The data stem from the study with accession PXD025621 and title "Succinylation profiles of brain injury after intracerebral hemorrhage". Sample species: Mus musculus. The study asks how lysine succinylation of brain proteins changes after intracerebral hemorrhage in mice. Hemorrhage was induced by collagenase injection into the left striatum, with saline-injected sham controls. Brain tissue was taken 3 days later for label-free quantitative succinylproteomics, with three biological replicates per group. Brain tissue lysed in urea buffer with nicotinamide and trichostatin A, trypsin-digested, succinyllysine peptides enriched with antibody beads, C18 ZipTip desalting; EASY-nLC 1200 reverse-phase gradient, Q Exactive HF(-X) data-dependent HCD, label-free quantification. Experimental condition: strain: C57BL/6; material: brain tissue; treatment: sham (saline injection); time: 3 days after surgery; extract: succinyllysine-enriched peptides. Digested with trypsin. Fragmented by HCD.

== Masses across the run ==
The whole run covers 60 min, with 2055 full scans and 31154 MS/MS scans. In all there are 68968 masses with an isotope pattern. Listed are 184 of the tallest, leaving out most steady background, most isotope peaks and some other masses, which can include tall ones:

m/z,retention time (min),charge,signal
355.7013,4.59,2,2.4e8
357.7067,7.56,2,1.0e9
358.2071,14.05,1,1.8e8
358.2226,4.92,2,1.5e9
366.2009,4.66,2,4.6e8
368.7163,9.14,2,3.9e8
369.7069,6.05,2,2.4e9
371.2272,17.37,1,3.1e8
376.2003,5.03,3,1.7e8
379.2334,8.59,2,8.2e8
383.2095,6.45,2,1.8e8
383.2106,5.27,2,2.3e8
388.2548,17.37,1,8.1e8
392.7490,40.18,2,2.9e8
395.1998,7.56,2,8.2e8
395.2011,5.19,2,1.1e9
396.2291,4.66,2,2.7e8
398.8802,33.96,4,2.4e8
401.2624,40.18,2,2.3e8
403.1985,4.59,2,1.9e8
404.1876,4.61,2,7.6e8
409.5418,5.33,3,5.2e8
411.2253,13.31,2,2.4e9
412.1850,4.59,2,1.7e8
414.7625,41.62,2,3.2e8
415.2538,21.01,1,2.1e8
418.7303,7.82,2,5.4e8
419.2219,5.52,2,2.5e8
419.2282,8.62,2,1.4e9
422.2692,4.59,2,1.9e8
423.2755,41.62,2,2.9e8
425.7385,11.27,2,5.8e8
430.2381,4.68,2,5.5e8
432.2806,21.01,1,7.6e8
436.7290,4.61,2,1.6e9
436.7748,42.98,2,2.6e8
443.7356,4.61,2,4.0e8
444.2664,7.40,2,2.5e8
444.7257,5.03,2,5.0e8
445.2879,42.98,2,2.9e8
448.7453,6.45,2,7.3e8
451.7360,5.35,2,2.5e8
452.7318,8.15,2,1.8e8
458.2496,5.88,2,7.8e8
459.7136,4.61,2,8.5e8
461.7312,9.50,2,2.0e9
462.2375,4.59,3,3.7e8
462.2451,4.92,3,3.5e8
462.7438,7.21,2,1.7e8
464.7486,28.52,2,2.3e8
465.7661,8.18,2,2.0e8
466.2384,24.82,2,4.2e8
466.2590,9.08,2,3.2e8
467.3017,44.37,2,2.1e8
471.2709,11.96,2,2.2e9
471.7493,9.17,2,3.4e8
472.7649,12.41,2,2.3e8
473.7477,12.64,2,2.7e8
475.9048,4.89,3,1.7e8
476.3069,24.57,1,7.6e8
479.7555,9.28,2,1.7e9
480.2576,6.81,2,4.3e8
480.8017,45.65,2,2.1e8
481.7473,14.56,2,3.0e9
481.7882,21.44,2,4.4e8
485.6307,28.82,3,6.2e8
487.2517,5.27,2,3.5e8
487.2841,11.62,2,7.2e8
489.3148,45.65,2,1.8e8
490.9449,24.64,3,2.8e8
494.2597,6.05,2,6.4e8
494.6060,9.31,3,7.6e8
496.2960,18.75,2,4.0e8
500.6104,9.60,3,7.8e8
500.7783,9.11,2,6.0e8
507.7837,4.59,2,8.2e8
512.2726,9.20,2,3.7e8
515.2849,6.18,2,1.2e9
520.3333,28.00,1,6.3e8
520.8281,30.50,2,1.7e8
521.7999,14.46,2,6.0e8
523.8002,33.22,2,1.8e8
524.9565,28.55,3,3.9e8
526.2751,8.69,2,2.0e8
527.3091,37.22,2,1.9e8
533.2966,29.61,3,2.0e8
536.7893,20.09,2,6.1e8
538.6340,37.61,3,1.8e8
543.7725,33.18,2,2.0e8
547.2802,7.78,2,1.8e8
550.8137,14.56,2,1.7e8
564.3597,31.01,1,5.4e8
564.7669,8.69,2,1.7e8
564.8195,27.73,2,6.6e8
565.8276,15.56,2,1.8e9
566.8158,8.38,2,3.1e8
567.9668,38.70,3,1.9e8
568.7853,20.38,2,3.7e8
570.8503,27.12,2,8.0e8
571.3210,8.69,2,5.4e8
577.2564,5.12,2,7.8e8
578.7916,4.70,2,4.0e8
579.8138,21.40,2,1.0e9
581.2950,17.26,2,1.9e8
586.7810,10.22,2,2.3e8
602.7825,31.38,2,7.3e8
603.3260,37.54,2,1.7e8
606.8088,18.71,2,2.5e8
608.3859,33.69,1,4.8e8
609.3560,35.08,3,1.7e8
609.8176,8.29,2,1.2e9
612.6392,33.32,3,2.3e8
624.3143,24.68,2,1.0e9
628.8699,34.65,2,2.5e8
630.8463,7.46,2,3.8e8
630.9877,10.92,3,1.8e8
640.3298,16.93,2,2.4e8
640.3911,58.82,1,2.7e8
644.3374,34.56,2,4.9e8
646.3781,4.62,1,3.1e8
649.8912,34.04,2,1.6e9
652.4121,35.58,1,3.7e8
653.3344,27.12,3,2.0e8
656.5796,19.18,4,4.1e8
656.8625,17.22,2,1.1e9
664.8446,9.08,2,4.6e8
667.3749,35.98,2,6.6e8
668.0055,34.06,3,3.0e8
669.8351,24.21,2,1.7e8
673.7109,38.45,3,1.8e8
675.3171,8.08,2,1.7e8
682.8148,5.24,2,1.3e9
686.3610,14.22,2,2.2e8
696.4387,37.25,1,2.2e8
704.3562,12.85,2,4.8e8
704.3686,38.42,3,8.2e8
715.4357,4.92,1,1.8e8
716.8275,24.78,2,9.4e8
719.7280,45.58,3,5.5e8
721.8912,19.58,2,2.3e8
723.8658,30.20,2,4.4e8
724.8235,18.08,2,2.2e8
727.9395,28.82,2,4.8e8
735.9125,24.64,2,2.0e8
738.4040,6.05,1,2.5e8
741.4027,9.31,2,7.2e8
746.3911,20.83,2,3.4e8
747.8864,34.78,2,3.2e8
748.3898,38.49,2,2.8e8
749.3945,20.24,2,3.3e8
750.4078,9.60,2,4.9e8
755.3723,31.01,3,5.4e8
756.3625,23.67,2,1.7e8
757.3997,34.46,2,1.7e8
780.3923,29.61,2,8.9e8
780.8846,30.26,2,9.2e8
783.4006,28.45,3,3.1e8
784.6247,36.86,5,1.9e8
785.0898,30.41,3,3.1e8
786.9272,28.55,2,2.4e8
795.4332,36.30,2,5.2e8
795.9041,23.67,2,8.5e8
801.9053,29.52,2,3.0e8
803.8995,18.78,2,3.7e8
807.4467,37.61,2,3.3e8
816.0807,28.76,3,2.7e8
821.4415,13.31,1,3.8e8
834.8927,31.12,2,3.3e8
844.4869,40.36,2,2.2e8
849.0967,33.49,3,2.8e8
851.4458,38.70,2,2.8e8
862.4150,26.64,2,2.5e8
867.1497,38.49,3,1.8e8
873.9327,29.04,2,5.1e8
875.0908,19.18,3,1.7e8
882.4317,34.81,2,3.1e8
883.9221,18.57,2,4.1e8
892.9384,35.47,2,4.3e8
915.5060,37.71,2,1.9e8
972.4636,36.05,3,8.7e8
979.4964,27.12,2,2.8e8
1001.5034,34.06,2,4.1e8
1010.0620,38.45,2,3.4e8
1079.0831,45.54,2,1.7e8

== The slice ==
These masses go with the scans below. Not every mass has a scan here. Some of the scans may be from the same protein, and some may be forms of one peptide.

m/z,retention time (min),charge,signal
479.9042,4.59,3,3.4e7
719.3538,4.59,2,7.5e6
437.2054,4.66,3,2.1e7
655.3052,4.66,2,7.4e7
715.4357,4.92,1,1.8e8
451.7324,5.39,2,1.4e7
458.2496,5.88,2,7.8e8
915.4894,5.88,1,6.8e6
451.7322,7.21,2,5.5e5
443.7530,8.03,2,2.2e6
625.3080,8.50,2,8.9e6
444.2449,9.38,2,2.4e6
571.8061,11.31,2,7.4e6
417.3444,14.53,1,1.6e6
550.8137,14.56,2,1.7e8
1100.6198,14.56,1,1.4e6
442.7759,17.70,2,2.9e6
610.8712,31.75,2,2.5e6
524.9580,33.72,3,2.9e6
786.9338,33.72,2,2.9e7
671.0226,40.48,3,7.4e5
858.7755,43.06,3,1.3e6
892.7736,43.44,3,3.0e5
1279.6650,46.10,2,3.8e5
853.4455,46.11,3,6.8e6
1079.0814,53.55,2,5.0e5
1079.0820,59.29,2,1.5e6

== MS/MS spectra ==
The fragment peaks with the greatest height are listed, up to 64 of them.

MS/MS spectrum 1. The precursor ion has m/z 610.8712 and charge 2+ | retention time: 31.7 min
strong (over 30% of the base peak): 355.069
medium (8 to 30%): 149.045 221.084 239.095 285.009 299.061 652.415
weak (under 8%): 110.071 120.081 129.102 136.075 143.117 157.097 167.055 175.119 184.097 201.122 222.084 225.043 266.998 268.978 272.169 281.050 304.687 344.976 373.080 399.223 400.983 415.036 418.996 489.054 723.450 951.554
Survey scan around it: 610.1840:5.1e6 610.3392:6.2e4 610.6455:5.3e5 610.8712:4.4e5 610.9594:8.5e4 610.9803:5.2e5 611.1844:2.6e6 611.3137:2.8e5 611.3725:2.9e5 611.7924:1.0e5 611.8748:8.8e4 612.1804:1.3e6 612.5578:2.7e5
Ions assigned: 129.102 = a2 | 157.097 = b2 | 175.119 = y1 | 272.169 = y2 | 652.415 = y6 | 723.450 = y7 | 951.554 = y8
Interpretation: VGLK(+100.02)APGIIPR, 90%
Protein: ATP synthase F(1) complex subunit alpha, mitochondrial (Atp5f1a, Q03265)

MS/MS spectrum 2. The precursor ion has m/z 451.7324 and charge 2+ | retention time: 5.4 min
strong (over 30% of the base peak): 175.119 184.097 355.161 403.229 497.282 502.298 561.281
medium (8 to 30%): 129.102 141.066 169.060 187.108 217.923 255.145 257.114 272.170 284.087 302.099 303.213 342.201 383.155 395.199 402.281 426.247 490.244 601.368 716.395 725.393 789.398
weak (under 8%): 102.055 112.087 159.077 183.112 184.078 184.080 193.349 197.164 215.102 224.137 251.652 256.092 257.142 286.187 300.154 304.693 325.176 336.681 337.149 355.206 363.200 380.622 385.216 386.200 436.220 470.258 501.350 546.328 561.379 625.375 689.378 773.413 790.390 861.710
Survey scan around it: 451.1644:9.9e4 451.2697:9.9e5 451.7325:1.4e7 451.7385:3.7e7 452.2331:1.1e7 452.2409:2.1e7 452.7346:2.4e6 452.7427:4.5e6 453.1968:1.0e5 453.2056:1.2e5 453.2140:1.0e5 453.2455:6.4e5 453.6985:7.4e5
Ions assigned: 102.055 = a1 | 112.087 = imm R-NH3 | 159.077 = a2 | 169.060 = b2-H2O | 175.119 = y1 | 284.087 = b3-H2O | 302.099 = b3 | 383.155 = b4-H2O | 385.216 = y2-H2O | 386.200 = y2-NH3 | 403.229 = y2 | 502.298 = y3 | 601.368 = y4 | 716.395 = y5 | 773.413 = y6
Interpretation: EGDVVK(+100.02)R, 99%
Protein: ATP synthase F(1) complex subunit alpha, mitochondrial (Atp5f1a, Q03265)

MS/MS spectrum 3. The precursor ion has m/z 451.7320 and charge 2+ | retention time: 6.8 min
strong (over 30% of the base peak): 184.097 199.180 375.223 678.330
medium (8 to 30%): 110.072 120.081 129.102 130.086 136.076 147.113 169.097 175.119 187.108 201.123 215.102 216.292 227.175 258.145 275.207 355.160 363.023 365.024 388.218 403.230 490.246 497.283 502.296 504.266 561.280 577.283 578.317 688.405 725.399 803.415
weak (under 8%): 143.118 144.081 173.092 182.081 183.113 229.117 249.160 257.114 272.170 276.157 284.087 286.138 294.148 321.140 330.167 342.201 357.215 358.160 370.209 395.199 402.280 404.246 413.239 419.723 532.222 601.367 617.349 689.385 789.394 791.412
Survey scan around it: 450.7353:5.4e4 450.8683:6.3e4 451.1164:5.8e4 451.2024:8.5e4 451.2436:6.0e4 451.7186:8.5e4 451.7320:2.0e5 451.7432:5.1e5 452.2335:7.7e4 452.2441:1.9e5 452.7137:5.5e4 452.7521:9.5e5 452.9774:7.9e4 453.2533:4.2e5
The same precursor as scan 2. Shared peaks include scan 2's y1, y2, y3 and y4.
Ions assigned: 175.119 = y1 | 284.087 = b3-H2O | 403.230 = y2 | 502.296 = y3 | 601.367 = y4
Interpretation: EGDVVK(+100.02)R, 90%
Protein: ATP synthase F(1) complex subunit alpha, mitochondrial (Atp5f1a, Q03265)

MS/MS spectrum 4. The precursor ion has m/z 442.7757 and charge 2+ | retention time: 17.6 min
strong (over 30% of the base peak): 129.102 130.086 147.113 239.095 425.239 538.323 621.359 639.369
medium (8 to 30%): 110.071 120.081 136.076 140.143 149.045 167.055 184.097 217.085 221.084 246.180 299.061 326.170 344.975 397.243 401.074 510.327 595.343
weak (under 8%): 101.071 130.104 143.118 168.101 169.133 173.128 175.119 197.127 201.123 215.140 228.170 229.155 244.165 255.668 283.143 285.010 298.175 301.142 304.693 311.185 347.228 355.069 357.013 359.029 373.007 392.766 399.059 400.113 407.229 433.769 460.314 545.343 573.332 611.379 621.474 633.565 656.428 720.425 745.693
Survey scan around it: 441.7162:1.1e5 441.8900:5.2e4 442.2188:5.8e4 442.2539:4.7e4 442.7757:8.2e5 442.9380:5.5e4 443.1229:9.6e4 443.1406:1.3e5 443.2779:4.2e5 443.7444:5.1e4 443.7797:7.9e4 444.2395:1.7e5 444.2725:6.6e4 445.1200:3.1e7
Ions assigned: 129.102 = y1-H2O | 130.086 = y1-NH3 | 130.104 = y1-H2O M+1 | 147.113 = y1 | 169.133 = internal-PV-CO | 197.127 = internal-PV | 201.123 = a2 | 215.140 = internal-LT | 228.170 = y2-H2O | 229.155 = y2-NH3 | 246.180 = y2 | 298.175 = a3 | 326.170 = b3 | 347.228 = y3 | 397.243 = a4 | 407.229 = b4-H2O | 425.239 = b4 | 433.769 = p-H2O++ | 460.314 = y4 | 510.327 = a5 | 538.323 = b5 | 611.379 = a6 | 621.359 = b6-H2O | 639.369 = b6 | 656.428 = y6 | 720.425 = b7-H2O
Interpretation: VEPVLTVK, 15%; or VEPVLVTK, 10%

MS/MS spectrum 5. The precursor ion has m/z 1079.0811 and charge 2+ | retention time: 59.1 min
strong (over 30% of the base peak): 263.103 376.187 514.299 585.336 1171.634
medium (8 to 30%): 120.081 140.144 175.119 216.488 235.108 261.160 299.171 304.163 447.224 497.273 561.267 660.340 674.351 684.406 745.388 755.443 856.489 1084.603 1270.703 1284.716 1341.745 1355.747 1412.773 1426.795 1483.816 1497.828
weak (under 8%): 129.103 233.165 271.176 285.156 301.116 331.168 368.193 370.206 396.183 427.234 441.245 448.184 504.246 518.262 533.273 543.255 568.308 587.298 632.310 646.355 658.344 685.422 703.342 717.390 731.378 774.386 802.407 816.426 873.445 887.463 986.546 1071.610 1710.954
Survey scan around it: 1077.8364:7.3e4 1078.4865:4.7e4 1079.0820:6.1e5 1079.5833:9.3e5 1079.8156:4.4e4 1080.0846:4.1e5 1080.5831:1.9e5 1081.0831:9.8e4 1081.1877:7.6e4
Ions assigned: 175.119 = y1 | 304.163 = y2 | 504.246 = y4 | 632.310 = y5 | 745.388 = y6 | 873.445 = y7 | 1341.745 = y11
Interpretation: KNAEQAATQLKVQLQEAER with an M+2 precursor, 85%
Protein: Kinectin (Ktn1, Q61595)

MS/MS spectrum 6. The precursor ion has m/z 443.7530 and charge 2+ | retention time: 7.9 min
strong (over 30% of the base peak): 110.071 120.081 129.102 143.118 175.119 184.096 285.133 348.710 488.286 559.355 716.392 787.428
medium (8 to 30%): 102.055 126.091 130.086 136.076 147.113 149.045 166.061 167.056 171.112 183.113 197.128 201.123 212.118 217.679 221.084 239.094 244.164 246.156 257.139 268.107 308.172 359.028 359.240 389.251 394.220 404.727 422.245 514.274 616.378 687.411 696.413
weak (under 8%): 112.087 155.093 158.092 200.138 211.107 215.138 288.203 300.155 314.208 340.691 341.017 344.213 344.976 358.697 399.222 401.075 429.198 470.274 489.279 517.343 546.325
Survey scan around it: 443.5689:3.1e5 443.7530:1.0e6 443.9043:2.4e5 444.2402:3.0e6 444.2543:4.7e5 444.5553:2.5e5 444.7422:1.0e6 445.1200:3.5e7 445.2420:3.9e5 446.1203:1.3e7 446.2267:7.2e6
Ions assigned: 102.055 = imm E | 112.087 = imm R-NH3 | 143.118 = a2 | 158.092 = y1-NH3 | 171.112 = b2 | 175.119 = y1 | 246.156 = y2 | 358.697 = y5++ | 359.240 = y3 | 394.220 = y6++ | 399.222 = b3 | 429.198 = internal-AK(+100.02)E | 470.274 = y4-H2O | 488.286 = y4 | 716.392 = y5 | 787.428 = y6
Interpretation: VAK(+100.02)EIAR, 99%
Protein: Protein CutA (Cuta, Q9CQ89)

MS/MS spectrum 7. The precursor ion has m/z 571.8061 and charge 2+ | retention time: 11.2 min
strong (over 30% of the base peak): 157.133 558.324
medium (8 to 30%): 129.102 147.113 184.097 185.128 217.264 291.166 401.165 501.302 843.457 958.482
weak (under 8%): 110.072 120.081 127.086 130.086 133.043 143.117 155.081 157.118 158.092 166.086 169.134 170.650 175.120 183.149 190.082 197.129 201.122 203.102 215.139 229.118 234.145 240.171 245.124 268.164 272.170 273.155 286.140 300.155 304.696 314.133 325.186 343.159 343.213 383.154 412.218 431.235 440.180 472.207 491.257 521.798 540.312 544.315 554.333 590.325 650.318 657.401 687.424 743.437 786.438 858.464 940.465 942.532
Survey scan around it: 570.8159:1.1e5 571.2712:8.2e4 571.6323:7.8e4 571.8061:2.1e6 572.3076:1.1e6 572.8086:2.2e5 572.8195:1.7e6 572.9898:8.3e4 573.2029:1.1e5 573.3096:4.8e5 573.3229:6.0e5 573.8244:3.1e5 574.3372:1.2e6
Ions assigned: 127.086 = internal-GP-CO | 129.102 = y1-H2O | 130.086 = y1-NH3 | 147.113 = y1 | 155.081 = internal-GP | 157.133 = a2 | 185.128 = b2 | 201.122 = internal-ID-CO | 229.118 = internal-ID | 234.145 = y2 | 268.164 = internal-GPI | 273.155 = y3-H2O | 286.140 = internal-GK(+100.02) | 291.166 = y3 | 300.155 = b3 | 325.186 = internal-GPIG | 343.159 = internal-GK(+100.02)G | 401.165 = internal-DGK(+100.02) | 501.302 = y5 | 540.312 = y6-H2O | 558.324 = y6 | 786.438 = y7 | 843.457 = y8 | 940.465 = y9-H2O | 958.482 = y9
Interpretation: AIDGK(+100.02)GPIGSK, 90%
Protein: ATP synthase F(1) complex subunit alpha, mitochondrial (Atp5f1a, Q03265)

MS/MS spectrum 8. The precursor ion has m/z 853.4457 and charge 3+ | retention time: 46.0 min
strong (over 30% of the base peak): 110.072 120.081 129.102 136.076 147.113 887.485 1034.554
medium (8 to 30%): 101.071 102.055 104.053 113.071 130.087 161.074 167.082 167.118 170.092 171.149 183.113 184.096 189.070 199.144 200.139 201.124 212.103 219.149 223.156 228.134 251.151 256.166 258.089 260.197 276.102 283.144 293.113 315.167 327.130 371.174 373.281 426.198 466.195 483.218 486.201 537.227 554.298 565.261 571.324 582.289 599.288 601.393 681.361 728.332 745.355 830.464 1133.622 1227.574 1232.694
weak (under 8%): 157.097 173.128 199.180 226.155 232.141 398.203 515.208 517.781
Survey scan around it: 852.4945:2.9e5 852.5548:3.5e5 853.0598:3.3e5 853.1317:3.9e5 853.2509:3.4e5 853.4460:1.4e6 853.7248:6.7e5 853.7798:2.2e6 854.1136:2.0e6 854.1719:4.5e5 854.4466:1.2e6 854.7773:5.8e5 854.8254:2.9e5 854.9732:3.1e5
Ions assigned: 102.055 = imm E | 104.053 = imm M | 120.081 = imm F | 129.102 = y1-H2O | 130.087 = y1-NH3 | 147.113 = y1 | 157.097 = internal-VG | 161.074 = a2 | 171.149 = internal-VV-CO | 173.128 = internal-SL-CO | 183.113 = internal-SL-H2O | 189.070 = b2 | 199.144 = internal-VV | 200.139 = internal-LN-CO | 201.124 = internal-SL | 228.134 = internal-LN | 256.166 = internal-VGV | 258.089 = b3-H2O | 260.197 = y2 | 276.102 = b3 | 315.167 = internal-SLN | 327.130 = internal-PDN | 371.174 = b4-H2O | 373.281 = y3 | 426.198 = internal-PDNV | 483.218 = internal-PDNVG | 486.201 = b5-NH3 | 515.208 = internal-GNDK(+100.02) | 517.781 = y8++ | 582.289 = internal-PDNVGV | 599.288 = b6-NH3 | 601.393 = y4 | 728.332 = b7-NH3 | 745.355 = b7 | 830.464 = y6 | 887.485 = y7 | 1034.554 = y8 | 1133.622 = y9 | 1227.574 = b12 | 1232.694 = y10
Interpretation: GMSLNLEPDNVGVVVFGNDK(+100.02)LIK, 99%
Protein: ATP synthase F(1) complex subunit alpha, mitochondrial (Atp5f1a, Q03265)

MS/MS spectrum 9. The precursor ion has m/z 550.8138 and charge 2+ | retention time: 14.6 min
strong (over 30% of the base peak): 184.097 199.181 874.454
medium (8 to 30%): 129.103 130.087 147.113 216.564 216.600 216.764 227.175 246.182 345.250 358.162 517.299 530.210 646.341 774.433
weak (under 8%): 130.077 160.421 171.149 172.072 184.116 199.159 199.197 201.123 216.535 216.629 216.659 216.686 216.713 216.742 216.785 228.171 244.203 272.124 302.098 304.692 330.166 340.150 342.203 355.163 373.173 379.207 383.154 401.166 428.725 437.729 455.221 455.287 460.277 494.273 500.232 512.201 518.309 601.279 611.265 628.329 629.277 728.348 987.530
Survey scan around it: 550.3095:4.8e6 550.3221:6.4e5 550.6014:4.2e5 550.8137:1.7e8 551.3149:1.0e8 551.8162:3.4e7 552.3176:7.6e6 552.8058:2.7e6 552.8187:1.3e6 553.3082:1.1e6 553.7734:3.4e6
Ions assigned: 129.103 = y1-H2O | 130.087 = y1-NH3 | 147.113 = y1 | 199.181 = a2 | 227.175 = b2 | 228.171 = y2-H2O | 246.182 = y2 | 272.124 = internal-GDV | 302.098 = internal-EGD | 330.166 = internal-K(+100.02)E-CO | 340.150 = internal-K(+100.02)E-H2O | 342.203 = internal-IK(+100.02) | 345.250 = y3 | 358.162 = internal-K(+100.02)E | 401.166 = internal-EGDV | 428.725 = y7-H2O++ | 437.729 = y7++ | 455.287 = b3 | 460.277 = y4 | 494.273 = y8++ | 517.299 = y5 | 530.210 = internal-K(+100.02)EGD | 628.329 = y6-H2O | 646.341 = y6 | 874.454 = y7 | 987.530 = y8
Interpretation: LIK(+100.02)EGDVVK, 99%
Protein: ATP synthase F(1) complex subunit alpha, mitochondrial (Atp5f1a, Q03265)

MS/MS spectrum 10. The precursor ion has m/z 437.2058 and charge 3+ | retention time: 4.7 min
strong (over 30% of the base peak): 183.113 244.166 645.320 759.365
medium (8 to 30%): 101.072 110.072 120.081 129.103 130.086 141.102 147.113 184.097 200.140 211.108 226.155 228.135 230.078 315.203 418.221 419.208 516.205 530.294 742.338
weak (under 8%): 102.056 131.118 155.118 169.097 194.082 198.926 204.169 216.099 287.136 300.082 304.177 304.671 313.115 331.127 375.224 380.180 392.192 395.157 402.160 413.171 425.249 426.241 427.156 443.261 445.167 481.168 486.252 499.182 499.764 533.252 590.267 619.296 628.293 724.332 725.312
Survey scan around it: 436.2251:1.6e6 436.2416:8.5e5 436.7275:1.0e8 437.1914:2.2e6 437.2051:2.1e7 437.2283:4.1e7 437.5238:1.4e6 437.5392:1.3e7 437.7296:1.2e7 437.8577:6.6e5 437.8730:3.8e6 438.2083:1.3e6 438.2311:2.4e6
Ions assigned: 102.056 = imm E | 120.081 = imm F | 129.103 = y1-H2O | 130.086 = y1-NH3 | 147.113 = y1 | 304.177 = b2 | 375.224 = y2 | 380.180 = y6-H2O++ | 418.221 = b3 | 486.252 = y3-H2O | 533.252 = b4 | 590.267 = b5 | 619.296 = y4
Interpretation: RFNDGTDEK(+100.02)K, 99%
Protein: ATP synthase F(1) complex subunit alpha, mitochondrial (Atp5f1a, Q03265)
Probably co-isolated: LNDSQAPK, 2+, precursor 436.73. Ions: 228.135 = b2 | 244.166 = y2 | 315.203 = y3 | 443.261 = y4 | 530.294 = y5 | 645.320 = y6 | 759.365 = y7

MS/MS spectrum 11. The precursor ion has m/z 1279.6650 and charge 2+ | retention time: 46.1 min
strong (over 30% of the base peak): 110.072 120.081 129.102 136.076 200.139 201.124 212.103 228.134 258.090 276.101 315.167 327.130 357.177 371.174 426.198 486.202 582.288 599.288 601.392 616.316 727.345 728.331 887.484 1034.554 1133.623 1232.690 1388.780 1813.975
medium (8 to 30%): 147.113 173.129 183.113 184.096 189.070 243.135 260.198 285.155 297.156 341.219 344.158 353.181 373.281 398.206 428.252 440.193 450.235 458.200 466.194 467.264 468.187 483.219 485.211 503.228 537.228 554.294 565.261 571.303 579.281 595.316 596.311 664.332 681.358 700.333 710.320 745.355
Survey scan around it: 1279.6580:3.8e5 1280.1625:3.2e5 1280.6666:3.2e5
Same neutral mass as scan 8, in a different charge state and at about the same time. Recurring here: scan 8's y1, y2, y3, y4, y7, y8, y9 and y10.
Ions assigned: 120.081 = imm F | 129.102 = y1-H2O | 147.113 = y1 | 173.129 = internal-SL-CO | 183.113 = internal-SL-H2O | 189.070 = b2 | 200.139 = internal-LN-CO | 201.124 = internal-SL | 228.134 = internal-LN | 243.135 = internal-LE | 258.090 = b3-H2O | 260.198 = y2 | 276.101 = b3 | 297.156 = internal-SLN-H2O | 315.167 = internal-SLN | 327.130 = internal-PDN | 341.219 = internal-LNL | 357.177 = internal-NLE | 371.174 = b4-H2O | 373.281 = y3 | 426.198 = internal-PDNV | 428.252 = internal-SLNL | 483.219 = internal-PDNVG | 486.202 = b5-NH3 | 503.228 = b5 | 582.288 = internal-PDNVGV | 599.288 = b6-NH3 | 601.392 = y4 | 616.316 = b6 | 727.345 = b7-H2O | 728.331 = b7-NH3 | 745.355 = b7 | 887.484 = y7 | 1034.554 = y8 | 1133.623 = y9 | 1232.690 = y10 | 1388.780 = y12 | 1813.975 = y16
Interpretation: GMSLNLEPDNVGVVVFGNDK(+100.02)LIK, 99%
Protein: ATP synthase F(1) complex subunit alpha, mitochondrial (Atp5f1a, Q03265)

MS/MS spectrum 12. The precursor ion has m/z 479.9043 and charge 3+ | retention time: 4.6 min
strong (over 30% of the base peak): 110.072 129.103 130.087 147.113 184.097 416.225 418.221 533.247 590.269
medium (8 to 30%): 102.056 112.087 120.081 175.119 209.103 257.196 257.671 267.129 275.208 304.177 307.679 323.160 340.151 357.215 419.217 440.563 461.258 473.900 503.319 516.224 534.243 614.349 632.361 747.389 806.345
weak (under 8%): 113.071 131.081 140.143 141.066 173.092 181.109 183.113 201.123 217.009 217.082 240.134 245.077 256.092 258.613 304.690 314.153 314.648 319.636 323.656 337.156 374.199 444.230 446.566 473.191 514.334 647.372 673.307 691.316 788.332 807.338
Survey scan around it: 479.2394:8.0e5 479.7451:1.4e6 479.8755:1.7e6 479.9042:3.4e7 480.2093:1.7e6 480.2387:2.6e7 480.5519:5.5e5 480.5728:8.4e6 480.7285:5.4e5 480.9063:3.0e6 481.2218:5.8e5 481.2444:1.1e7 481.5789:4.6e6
Compared with scan 10, the neutral mass is about 128.10 Da heavier. The peaks in common include scan 10's b2, b3, b4, b5 and y1. Shifted by that mass: that scan's y2 to 503.319 (y3 here), y4 to 747.389 (y5 here).
Ions assigned: 102.056 = imm E | 112.087 = imm R-NH3 | 120.081 = imm F | 129.103 = y1-H2O | 130.087 = y1-NH3 | 147.113 = y1 | 217.082 = internal-TD | 245.077 = internal-DE | 257.196 = y2-H2O | 258.613 = b4-NH3++ | 267.129 = b4++ | 275.208 = y2 | 304.177 = b2 | 307.679 = y4-H2O++ | 337.156 = b6-H2O++ | 357.215 = internal-K(+100.02)K | 374.199 = y5++ | 418.221 = b3 | 444.230 = y7-H2O++ | 473.191 = internal-DEK(+100.02) | 473.900 = p-H2O+++ | 503.319 = y3 | 516.224 = b4-NH3 | 533.247 = b4 | 590.269 = b5 | 614.349 = y4-H2O | 632.361 = y4 | 673.307 = b6-H2O | 691.316 = b6 | 747.389 = y5 | 788.332 = b7-H2O | 806.345 = b7
Interpretation: RFNDGTDEK(+100.02)KK, 90%; or RFNDGTDEKK(+100.02)K, 5%
Protein: ATP synthase F(1) complex subunit alpha, mitochondrial (Atp5f1a, Q03265)

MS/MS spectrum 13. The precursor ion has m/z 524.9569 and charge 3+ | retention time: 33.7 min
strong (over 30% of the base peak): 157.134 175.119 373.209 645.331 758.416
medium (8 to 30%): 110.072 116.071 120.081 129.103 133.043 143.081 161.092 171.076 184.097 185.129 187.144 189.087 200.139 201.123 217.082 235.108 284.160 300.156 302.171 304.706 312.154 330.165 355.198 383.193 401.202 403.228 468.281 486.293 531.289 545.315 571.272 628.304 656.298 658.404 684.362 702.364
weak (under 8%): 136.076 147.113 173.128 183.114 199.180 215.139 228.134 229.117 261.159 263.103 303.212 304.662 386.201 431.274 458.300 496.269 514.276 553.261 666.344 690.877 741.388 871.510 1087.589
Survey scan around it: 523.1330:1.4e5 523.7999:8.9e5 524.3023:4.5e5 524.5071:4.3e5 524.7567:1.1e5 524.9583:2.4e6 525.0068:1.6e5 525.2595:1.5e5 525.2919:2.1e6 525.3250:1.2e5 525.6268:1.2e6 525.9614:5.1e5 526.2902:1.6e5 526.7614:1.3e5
Ions assigned: 157.134 = internal-IA-CO | 161.092 = a2 | 171.076 = b2-H2O | 173.128 = internal-SI-CO | 175.119 = y1 | 183.114 = internal-SI-H2O | 185.129 = internal-IA | 187.144 = internal-TI-CO | 189.087 = b2 | 200.139 = internal-IN-CO | 201.123 = internal-SI | 215.139 = internal-TI | 217.082 = internal-DT | 228.134 = internal-IN | 229.117 = internal-ID | 284.160 = b3-H2O | 300.156 = internal-AID | 302.171 = b3 | 312.154 = internal-IDT-H2O | 330.165 = internal-IDT | 355.198 = b4-H2O | 373.209 = b4 | 386.201 = y2-NH3 | 401.202 = internal-AIDT | 403.228 = y2 | 458.300 = a5 | 468.281 = b5-H2O | 486.293 = b5 | 531.289 = y3 | 628.304 = y4-NH3 | 645.331 = y4 | 684.362 = b7-H2O | 690.877 = b12-H2O++ | 702.364 = b7 | 741.388 = y5-NH3 | 758.416 = y5
Interpretation: TSIAIDTIINQK(+100.02)R, 99%
Protein: ATP synthase F(1) complex subunit alpha, mitochondrial (Atp5f1a, Q03265)

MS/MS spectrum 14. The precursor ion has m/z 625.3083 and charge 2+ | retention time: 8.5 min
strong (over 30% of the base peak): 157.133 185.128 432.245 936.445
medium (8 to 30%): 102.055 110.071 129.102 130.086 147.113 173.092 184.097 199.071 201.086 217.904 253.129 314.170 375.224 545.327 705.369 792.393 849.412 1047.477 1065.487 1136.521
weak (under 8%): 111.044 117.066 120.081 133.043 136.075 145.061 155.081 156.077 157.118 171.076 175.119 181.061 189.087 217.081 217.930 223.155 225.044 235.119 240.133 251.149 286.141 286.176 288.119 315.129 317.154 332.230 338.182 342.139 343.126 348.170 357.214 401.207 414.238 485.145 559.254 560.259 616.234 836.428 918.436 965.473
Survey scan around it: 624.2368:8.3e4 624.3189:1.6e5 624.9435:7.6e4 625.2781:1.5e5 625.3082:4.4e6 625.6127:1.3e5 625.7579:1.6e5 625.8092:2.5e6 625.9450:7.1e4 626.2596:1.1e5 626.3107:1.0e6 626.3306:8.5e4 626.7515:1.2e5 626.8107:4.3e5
Ions assigned: 102.055 = imm E | 117.066 = internal-SG-CO | 129.102 = y1-H2O | 130.086 = y1-NH3 | 133.043 = imm C(cam) | 145.061 = internal-SG | 147.113 = y1 | 157.133 = a2 | 173.092 = internal-AE-CO | 185.128 = b2 | 189.087 = internal-ES-CO | 199.071 = internal-ES-H2O | 201.086 = internal-AE | 217.081 = internal-ES | 286.141 = internal-GK(+100.02) | 286.176 = a3 | 288.119 = internal-AES | 314.170 = b3 | 357.214 = y2-H2O | 375.224 = y2 | 401.207 = b4 | 432.245 = y3 | 545.327 = y4 | 559.254 = internal-C(+57.02)LGK(+100.02) | 792.393 = y6 | 849.412 = y7 | 918.436 = y8-H2O | 936.445 = y8 | 1047.477 = y9-H2O | 1065.487 = y9 | 1136.521 = y10
Interpretation: LAESGSC(+57.02)LGK(+100.02)K, 99%
Protein: FAD synthase (Flad1, Q8R123)

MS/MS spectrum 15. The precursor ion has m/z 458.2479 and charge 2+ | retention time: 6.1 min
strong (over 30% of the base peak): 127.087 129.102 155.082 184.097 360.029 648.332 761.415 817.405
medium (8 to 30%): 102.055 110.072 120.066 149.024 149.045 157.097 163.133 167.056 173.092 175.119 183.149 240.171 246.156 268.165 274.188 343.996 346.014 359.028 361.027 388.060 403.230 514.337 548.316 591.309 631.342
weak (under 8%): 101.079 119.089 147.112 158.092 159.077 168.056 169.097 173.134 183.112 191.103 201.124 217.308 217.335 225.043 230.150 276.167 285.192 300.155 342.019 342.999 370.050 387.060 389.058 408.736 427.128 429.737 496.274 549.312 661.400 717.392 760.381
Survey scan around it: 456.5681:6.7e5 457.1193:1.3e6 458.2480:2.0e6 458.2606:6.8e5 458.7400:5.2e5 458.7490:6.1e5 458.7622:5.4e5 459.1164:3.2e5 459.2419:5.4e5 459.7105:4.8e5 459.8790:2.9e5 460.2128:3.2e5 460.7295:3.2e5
Ions assigned: 127.087 = a2 | 155.082 = b2 | 158.092 = y1-NH3 | 175.119 = y1 | 240.171 = a3 | 268.165 = b3 | 276.167 = y2 | 429.737 = y7++ | 591.309 = y4 | 648.332 = y5 | 761.415 = y6
Interpretation: GPIGSK(+100.02)TR, 99%
Protein: ATP synthase F(1) complex subunit alpha, mitochondrial (Atp5f1a, Q03265)

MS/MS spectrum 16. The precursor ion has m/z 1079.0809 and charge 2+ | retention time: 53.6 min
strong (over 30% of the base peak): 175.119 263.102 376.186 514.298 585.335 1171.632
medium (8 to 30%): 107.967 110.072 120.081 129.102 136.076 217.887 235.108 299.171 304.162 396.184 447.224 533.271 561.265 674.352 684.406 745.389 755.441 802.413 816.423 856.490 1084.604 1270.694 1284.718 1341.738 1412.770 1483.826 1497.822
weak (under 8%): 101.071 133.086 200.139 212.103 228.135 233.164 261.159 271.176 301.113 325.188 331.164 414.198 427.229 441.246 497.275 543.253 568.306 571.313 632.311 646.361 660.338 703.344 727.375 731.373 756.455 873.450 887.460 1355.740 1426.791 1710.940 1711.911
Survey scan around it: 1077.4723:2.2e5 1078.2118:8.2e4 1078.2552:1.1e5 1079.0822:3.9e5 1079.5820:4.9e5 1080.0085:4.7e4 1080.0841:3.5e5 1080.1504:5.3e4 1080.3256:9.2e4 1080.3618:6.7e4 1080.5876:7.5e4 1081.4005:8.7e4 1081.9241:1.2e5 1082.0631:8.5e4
Ions assigned: 101.071 = imm Q | 175.119 = y1 | 304.162 = y2 | 632.311 = y5 | 727.375 = y6-H2O | 745.389 = y6 | 873.450 = y7 | 1341.738 = y11
Interpretation: KNAEQAATQLKVQLQEAER with an M+2 precursor, 75%
Protein: Kinectin (Ktn1, Q61595), if the peptide is right

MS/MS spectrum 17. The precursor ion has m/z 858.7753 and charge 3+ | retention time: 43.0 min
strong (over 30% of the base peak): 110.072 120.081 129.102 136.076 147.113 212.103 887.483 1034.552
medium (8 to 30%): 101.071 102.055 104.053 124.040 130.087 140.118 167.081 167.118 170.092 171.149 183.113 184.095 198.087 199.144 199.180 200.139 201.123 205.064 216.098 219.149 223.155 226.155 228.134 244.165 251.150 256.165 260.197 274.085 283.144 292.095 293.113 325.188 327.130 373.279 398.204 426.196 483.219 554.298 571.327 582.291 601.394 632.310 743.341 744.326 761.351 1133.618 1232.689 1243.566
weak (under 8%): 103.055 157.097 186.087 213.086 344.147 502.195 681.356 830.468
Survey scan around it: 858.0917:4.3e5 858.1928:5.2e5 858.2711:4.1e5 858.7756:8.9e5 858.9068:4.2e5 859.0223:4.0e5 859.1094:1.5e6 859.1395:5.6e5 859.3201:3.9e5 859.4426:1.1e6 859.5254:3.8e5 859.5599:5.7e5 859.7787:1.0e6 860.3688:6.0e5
Relative to scan 11, the neutral mass is about 15.99 Da heavier. The peaks in common include scan 11's y1, y2, y3, y4, y7, y8, y9 and y10. Shifted by that mass: scan 11's b2 to 205.064, b3 to 292.095, b6 to 632.310, b7 to 761.351.
Ions assigned: 102.055 = imm E | 104.053 = imm M | 120.081 = imm F | 129.102 = y1-H2O | 130.087 = y1-NH3 | 147.113 = y1 | 205.064 = b2 | 256.165 = internal-VGV | 260.197 = y2 | 274.085 = b3-H2O | 292.095 = b3 | 327.130 = internal-PDN | 373.279 = y3 | 426.196 = internal-PDNV | 483.219 = internal-PDNVG | 502.195 = b5-NH3 | 582.291 = internal-PDNVGV | 601.394 = y4 | 632.310 = b6 | 743.341 = b7-H2O | 744.326 = b7-NH3 | 761.351 = b7 | 830.468 = y6 | 887.483 = y7 | 1034.552 = y8 | 1133.618 = y9 | 1232.689 = y10 | 1243.566 = b12
Interpretation: GM(+15.99)SLNLEPDNVGVVVFGNDK(+100.02)LIK, 99%
Protein: ATP synthase F(1) complex subunit alpha, mitochondrial (Atp5f1a, Q03265)

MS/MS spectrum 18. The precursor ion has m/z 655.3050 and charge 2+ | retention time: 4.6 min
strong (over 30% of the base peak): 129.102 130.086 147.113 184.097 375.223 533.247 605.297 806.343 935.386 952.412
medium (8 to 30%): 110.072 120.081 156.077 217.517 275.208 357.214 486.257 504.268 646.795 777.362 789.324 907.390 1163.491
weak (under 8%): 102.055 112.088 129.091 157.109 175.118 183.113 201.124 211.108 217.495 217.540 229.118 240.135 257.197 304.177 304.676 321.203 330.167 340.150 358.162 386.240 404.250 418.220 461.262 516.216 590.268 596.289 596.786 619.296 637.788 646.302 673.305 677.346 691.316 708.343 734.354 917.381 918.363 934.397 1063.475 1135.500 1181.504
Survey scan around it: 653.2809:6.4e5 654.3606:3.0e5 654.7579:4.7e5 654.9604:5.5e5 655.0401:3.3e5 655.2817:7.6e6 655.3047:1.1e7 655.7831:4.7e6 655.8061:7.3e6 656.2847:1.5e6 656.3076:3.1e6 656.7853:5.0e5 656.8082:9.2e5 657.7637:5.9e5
Same neutral mass as scan 10, at another charge and at about the same time. Recurring here: scan 10's b2, b3, b4, b5, y1, y2 and y4.
Ions assigned: 102.055 = imm E | 112.088 = imm R-NH3 | 120.081 = imm F | 129.102 = y1-H2O | 130.086 = y1-NH3 | 147.113 = y1 | 304.177 = b2 | 330.167 = internal-EK(+100.02)-CO | 340.150 = internal-EK(+100.02)-H2O | 357.214 = y2-H2O | 358.162 = internal-EK(+100.02) | 375.223 = y2 | 418.220 = b3 | 486.257 = y3-H2O | 504.268 = y3 | 516.216 = b4-NH3 | 533.247 = b4 | 590.268 = b5 | 619.296 = y4 | 646.302 = p-H2O++ | 646.795 = p-NH3++ | 673.305 = b6-H2O | 691.316 = b6 | 777.362 = y6 | 806.343 = b7 | 907.390 = a8 | 917.381 = b8-H2O | 918.363 = b8-NH3 | 935.386 = b8 | 1135.500 = y9-H2O | 1163.491 = b9
Interpretation: RFNDGTDEK(+100.02)K, 99%
Protein: ATP synthase F(1) complex subunit alpha, mitochondrial (Atp5f1a, Q03265)

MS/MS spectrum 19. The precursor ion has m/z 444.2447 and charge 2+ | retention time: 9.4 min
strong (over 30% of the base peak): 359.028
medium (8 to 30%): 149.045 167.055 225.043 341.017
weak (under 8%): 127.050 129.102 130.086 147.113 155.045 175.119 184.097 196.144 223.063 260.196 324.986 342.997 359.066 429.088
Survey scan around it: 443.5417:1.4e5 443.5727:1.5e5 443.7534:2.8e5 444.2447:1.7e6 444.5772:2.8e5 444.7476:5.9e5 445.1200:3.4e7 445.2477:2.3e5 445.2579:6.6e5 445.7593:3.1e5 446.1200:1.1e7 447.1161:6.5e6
Ions assigned: 129.102 = y1-H2O | 130.086 = y1-NH3 | 147.113 = y1 | 155.045 = b2-NH3 | 260.196 = y2
Interpretation: GNDK(+100.02)LIK, 40%
Protein: ATP synthase F(1) complex subunit alpha, mitochondrial (Atp5f1a, Q03265), if the peptide is right

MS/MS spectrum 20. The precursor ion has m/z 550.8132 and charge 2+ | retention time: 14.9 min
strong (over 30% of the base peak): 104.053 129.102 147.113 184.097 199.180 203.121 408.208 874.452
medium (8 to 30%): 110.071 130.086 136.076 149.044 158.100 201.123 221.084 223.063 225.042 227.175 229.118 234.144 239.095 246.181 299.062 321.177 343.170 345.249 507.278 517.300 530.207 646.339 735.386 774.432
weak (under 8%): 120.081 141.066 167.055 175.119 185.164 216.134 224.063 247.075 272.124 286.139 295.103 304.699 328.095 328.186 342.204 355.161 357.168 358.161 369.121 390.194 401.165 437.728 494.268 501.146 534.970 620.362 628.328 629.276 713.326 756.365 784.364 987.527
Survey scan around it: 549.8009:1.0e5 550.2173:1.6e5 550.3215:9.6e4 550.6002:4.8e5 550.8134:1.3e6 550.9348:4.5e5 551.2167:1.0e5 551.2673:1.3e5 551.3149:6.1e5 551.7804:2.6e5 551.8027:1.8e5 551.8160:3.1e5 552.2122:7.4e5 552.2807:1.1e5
Same precursor as scan 9 and at about the same time. The peaks in common include scan 9's y2, y3, y5, y6, y7, y7++, y8 and y8++.
Ions assigned: 129.102 = y1-H2O | 130.086 = y1-NH3 | 147.113 = y1 | 199.180 = a2 | 227.175 = b2 | 246.181 = y2 | 272.124 = internal-GDV | 321.177 = b5++ | 345.249 = y3 | 401.165 = internal-EGDV | 437.728 = y7++ | 494.268 = y8++ | 517.300 = y5 | 530.207 = internal-K(+100.02)EGD | 628.328 = y6-H2O | 646.339 = y6 | 756.365 = b6 | 874.452 = y7 | 987.527 = y8
Interpretation: LIK(+100.02)EGDVVK, 99%
Protein: ATP synthase F(1) complex subunit alpha, mitochondrial (Atp5f1a, Q03265)

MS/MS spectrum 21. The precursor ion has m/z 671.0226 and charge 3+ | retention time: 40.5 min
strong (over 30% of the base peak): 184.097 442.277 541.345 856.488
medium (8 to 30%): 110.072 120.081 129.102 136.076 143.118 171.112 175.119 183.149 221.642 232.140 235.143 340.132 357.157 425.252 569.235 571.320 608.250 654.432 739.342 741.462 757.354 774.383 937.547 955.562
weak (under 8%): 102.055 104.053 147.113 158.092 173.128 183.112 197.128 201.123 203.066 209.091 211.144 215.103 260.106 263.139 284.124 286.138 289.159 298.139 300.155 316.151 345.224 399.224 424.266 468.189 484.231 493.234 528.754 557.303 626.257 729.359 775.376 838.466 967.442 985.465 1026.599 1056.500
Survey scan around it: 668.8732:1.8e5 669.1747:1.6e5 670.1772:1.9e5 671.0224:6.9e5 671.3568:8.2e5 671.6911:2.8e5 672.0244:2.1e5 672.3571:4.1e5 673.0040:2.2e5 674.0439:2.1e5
Ions assigned: 102.055 = a1 | 104.053 = imm M | 143.118 = internal-GI-CO | 158.092 = y1-NH3 | 171.112 = internal-GI | 173.128 = internal-SL-CO | 175.119 = y1 | 183.112 = internal-SL-H2O | 183.149 = internal-PI-CO | 197.128 = internal-VP | 201.123 = internal-SL | 203.066 = internal-DS | 209.091 = b2-H2O | 211.144 = internal-PI | 215.103 = internal-VD | 221.642 = y4++ | 232.140 = y2 | 260.106 = internal-MQ | 286.138 = internal-AVD | 298.139 = internal-DSL-H2O | 300.155 = internal-K(+100.02)A | 316.151 = internal-DSL | 340.132 = b3-H2O | 345.224 = y3 | 357.157 = internal-PMQ | 399.224 = internal-GIK(+100.02) | 424.266 = y4-H2O | 425.252 = y4-NH3 | 442.277 = y4 | 468.189 = b4-H2O | 484.231 = b8-H2O++ | 493.234 = b8++ | 528.754 = b9++ | 541.345 = y5 | 569.235 = b5-H2O | 626.257 = b6-H2O | 654.432 = y6 | 729.359 = a7 | 739.342 = b7-H2O | 741.462 = y7 | 757.354 = b7 | 856.488 = y8 | 937.547 = y9-H2O | 955.562 = y9 | 985.465 = b8 | 1026.599 = y10 | 1056.500 = b9
Interpretation: EPMQTGIK(+100.02)AVDSLVPIGR, 85%; or EPMQTGLK(+100.02)AVDSLVPIGR, 10%
Protein: ATP synthase F(1) complex subunit alpha, mitochondrial (Atp5f1a, Q03265)

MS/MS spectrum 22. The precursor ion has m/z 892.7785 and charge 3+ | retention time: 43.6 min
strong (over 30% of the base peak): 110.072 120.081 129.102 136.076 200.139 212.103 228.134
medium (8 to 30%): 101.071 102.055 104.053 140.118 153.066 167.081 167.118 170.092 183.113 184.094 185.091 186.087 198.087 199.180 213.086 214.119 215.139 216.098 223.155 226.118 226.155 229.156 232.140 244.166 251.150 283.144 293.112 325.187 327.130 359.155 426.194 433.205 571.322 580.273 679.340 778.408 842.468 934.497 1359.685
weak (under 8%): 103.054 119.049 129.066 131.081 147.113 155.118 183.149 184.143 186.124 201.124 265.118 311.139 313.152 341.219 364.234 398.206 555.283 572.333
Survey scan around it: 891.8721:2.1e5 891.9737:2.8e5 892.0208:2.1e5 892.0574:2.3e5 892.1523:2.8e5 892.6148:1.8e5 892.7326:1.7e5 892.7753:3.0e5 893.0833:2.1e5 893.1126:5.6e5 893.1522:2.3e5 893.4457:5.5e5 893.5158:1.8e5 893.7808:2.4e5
Ions assigned: 102.055 = imm E | 104.053 = imm M | 120.081 = imm F | 129.102 = y1-H2O | 147.113 = y1 | 359.155 = y3-NH3 | 433.205 = y4 | 555.283 = b5-H2O | 580.273 = y5 | 679.340 = y6 | 778.408 = y7 | 934.497 = y9 | 1359.685 = y13
Interpretation: SSGLK(+100.02)GMSLNLEPDNVGVVVFGNDK, 40%
Protein: ATP synthase F(1) complex subunit alpha, mitochondrial (Atp5f1a, Q03265), if the peptide is right

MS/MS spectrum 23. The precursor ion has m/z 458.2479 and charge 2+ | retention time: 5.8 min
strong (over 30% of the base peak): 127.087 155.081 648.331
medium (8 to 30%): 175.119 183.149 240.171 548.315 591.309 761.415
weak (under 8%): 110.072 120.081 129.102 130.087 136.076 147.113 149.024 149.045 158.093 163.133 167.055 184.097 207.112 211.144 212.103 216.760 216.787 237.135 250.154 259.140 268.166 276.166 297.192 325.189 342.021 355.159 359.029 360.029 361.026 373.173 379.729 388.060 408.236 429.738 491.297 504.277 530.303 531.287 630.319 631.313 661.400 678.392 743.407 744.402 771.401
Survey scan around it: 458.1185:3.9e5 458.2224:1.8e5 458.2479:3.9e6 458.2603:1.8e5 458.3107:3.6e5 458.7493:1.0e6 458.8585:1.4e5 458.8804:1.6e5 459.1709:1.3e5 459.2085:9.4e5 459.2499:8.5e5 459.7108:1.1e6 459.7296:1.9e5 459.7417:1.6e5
The same precursor as scan 15 and at about the same time. The peaks in common include that scan's b2, b3, y1, y2, y4, y5, y6 and y7++.
Ions assigned: 127.087 = a2 | 155.081 = b2 | 158.093 = y1-NH3 | 175.119 = y1 | 183.149 = internal-PI-CO | 211.144 = internal-PI | 240.171 = a3 | 250.154 = b3-H2O | 259.140 = y2-NH3 | 268.166 = b3 | 276.166 = y2 | 297.192 = a4 | 325.189 = b4 | 355.159 = internal-GSK(+100.02)-H2O | 373.173 = internal-GSK(+100.02) | 429.738 = y7++ | 504.277 = y3 | 591.309 = y4 | 630.319 = y5-H2O | 648.331 = y5 | 743.407 = y6-H2O | 761.415 = y6
Interpretation: GPIGSK(+100.02)TR, 99%
Protein: ATP synthase F(1) complex subunit alpha, mitochondrial (Atp5f1a, Q03265)

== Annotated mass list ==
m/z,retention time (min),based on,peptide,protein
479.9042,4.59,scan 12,RFNDGTDEK(+100.02)KK (site uncertain),Atp5f1a
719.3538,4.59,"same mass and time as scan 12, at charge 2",RFNDGTDEK(+100.02)KK (site uncertain),Atp5f1a
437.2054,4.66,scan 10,RFNDGTDEK(+100.02)K,Atp5f1a
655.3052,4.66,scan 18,RFNDGTDEK(+100.02)K,Atp5f1a
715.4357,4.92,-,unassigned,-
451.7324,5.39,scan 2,EGDVVK(+100.02)R,Atp5f1a
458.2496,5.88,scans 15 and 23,GPIGSK(+100.02)TR,Atp5f1a
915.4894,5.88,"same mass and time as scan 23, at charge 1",GPIGSK(+100.02)TR,Atp5f1a
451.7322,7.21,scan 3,EGDVVK(+100.02)R,Atp5f1a
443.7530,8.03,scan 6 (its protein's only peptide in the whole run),VAK(+100.02)EIAR,Cuta (rests on one peptide)
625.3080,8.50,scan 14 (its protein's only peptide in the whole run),LAESGSC(+57.02)LGK(+100.02)K,Flad1 (rests on one peptide)
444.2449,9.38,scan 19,GNDK(+100.02)LIK (only a guess),"Atp5f1a, if the peptide is right"
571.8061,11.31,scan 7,AIDGK(+100.02)GPIGSK,Atp5f1a
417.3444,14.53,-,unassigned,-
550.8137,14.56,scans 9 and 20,LIK(+100.02)EGDVVK,Atp5f1a
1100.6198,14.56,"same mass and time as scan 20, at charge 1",LIK(+100.02)EGDVVK,Atp5f1a
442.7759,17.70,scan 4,VEPVLTVK (only a guess),-
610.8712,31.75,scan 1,VGLK(+100.02)APGIIPR,Atp5f1a
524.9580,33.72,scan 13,TSIAIDTIINQK(+100.02)R,Atp5f1a
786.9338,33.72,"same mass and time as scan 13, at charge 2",TSIAIDTIINQK(+100.02)R,Atp5f1a
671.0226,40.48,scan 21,EPMQTGIK(+100.02)AVDSLVPIGR,Atp5f1a
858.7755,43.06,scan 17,GM(+15.99)SLNLEPDNVGVVVFGNDK(+100.02)LIK,Atp5f1a
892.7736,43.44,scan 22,SSGLK(+100.02)GMSLNLEPDNVGVVVFGNDK (only a guess),"Atp5f1a, if the peptide is right"
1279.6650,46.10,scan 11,GMSLNLEPDNVGVVVFGNDK(+100.02)LIK,Atp5f1a
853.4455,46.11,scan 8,GMSLNLEPDNVGVVVFGNDK(+100.02)LIK,Atp5f1a
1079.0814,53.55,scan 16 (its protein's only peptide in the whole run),KNAEQAATQLKVQLQEAER with an M+2 precursor (uncertain),"Ktn1, if the peptide is right (rests on one peptide)"
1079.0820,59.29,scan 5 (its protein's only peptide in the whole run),KNAEQAATQLKVQLQEAER with an M+2 precursor,Ktn1 (rests on one peptide)

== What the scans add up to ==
- Scans 1, 2, 3, 7, 8, 9, 10, 11, 12, 13, 15, 17, 18, 20, 21 and 23: 10 peptides of ATP synthase F(1) complex subunit alpha, mitochondrial (Atp5f1a, Q03265). These scans cover residues 104-133, 157-169, 172-182, 187-204 and 219-241 of its 553 residues. Scans 19 and 22 may belong here too.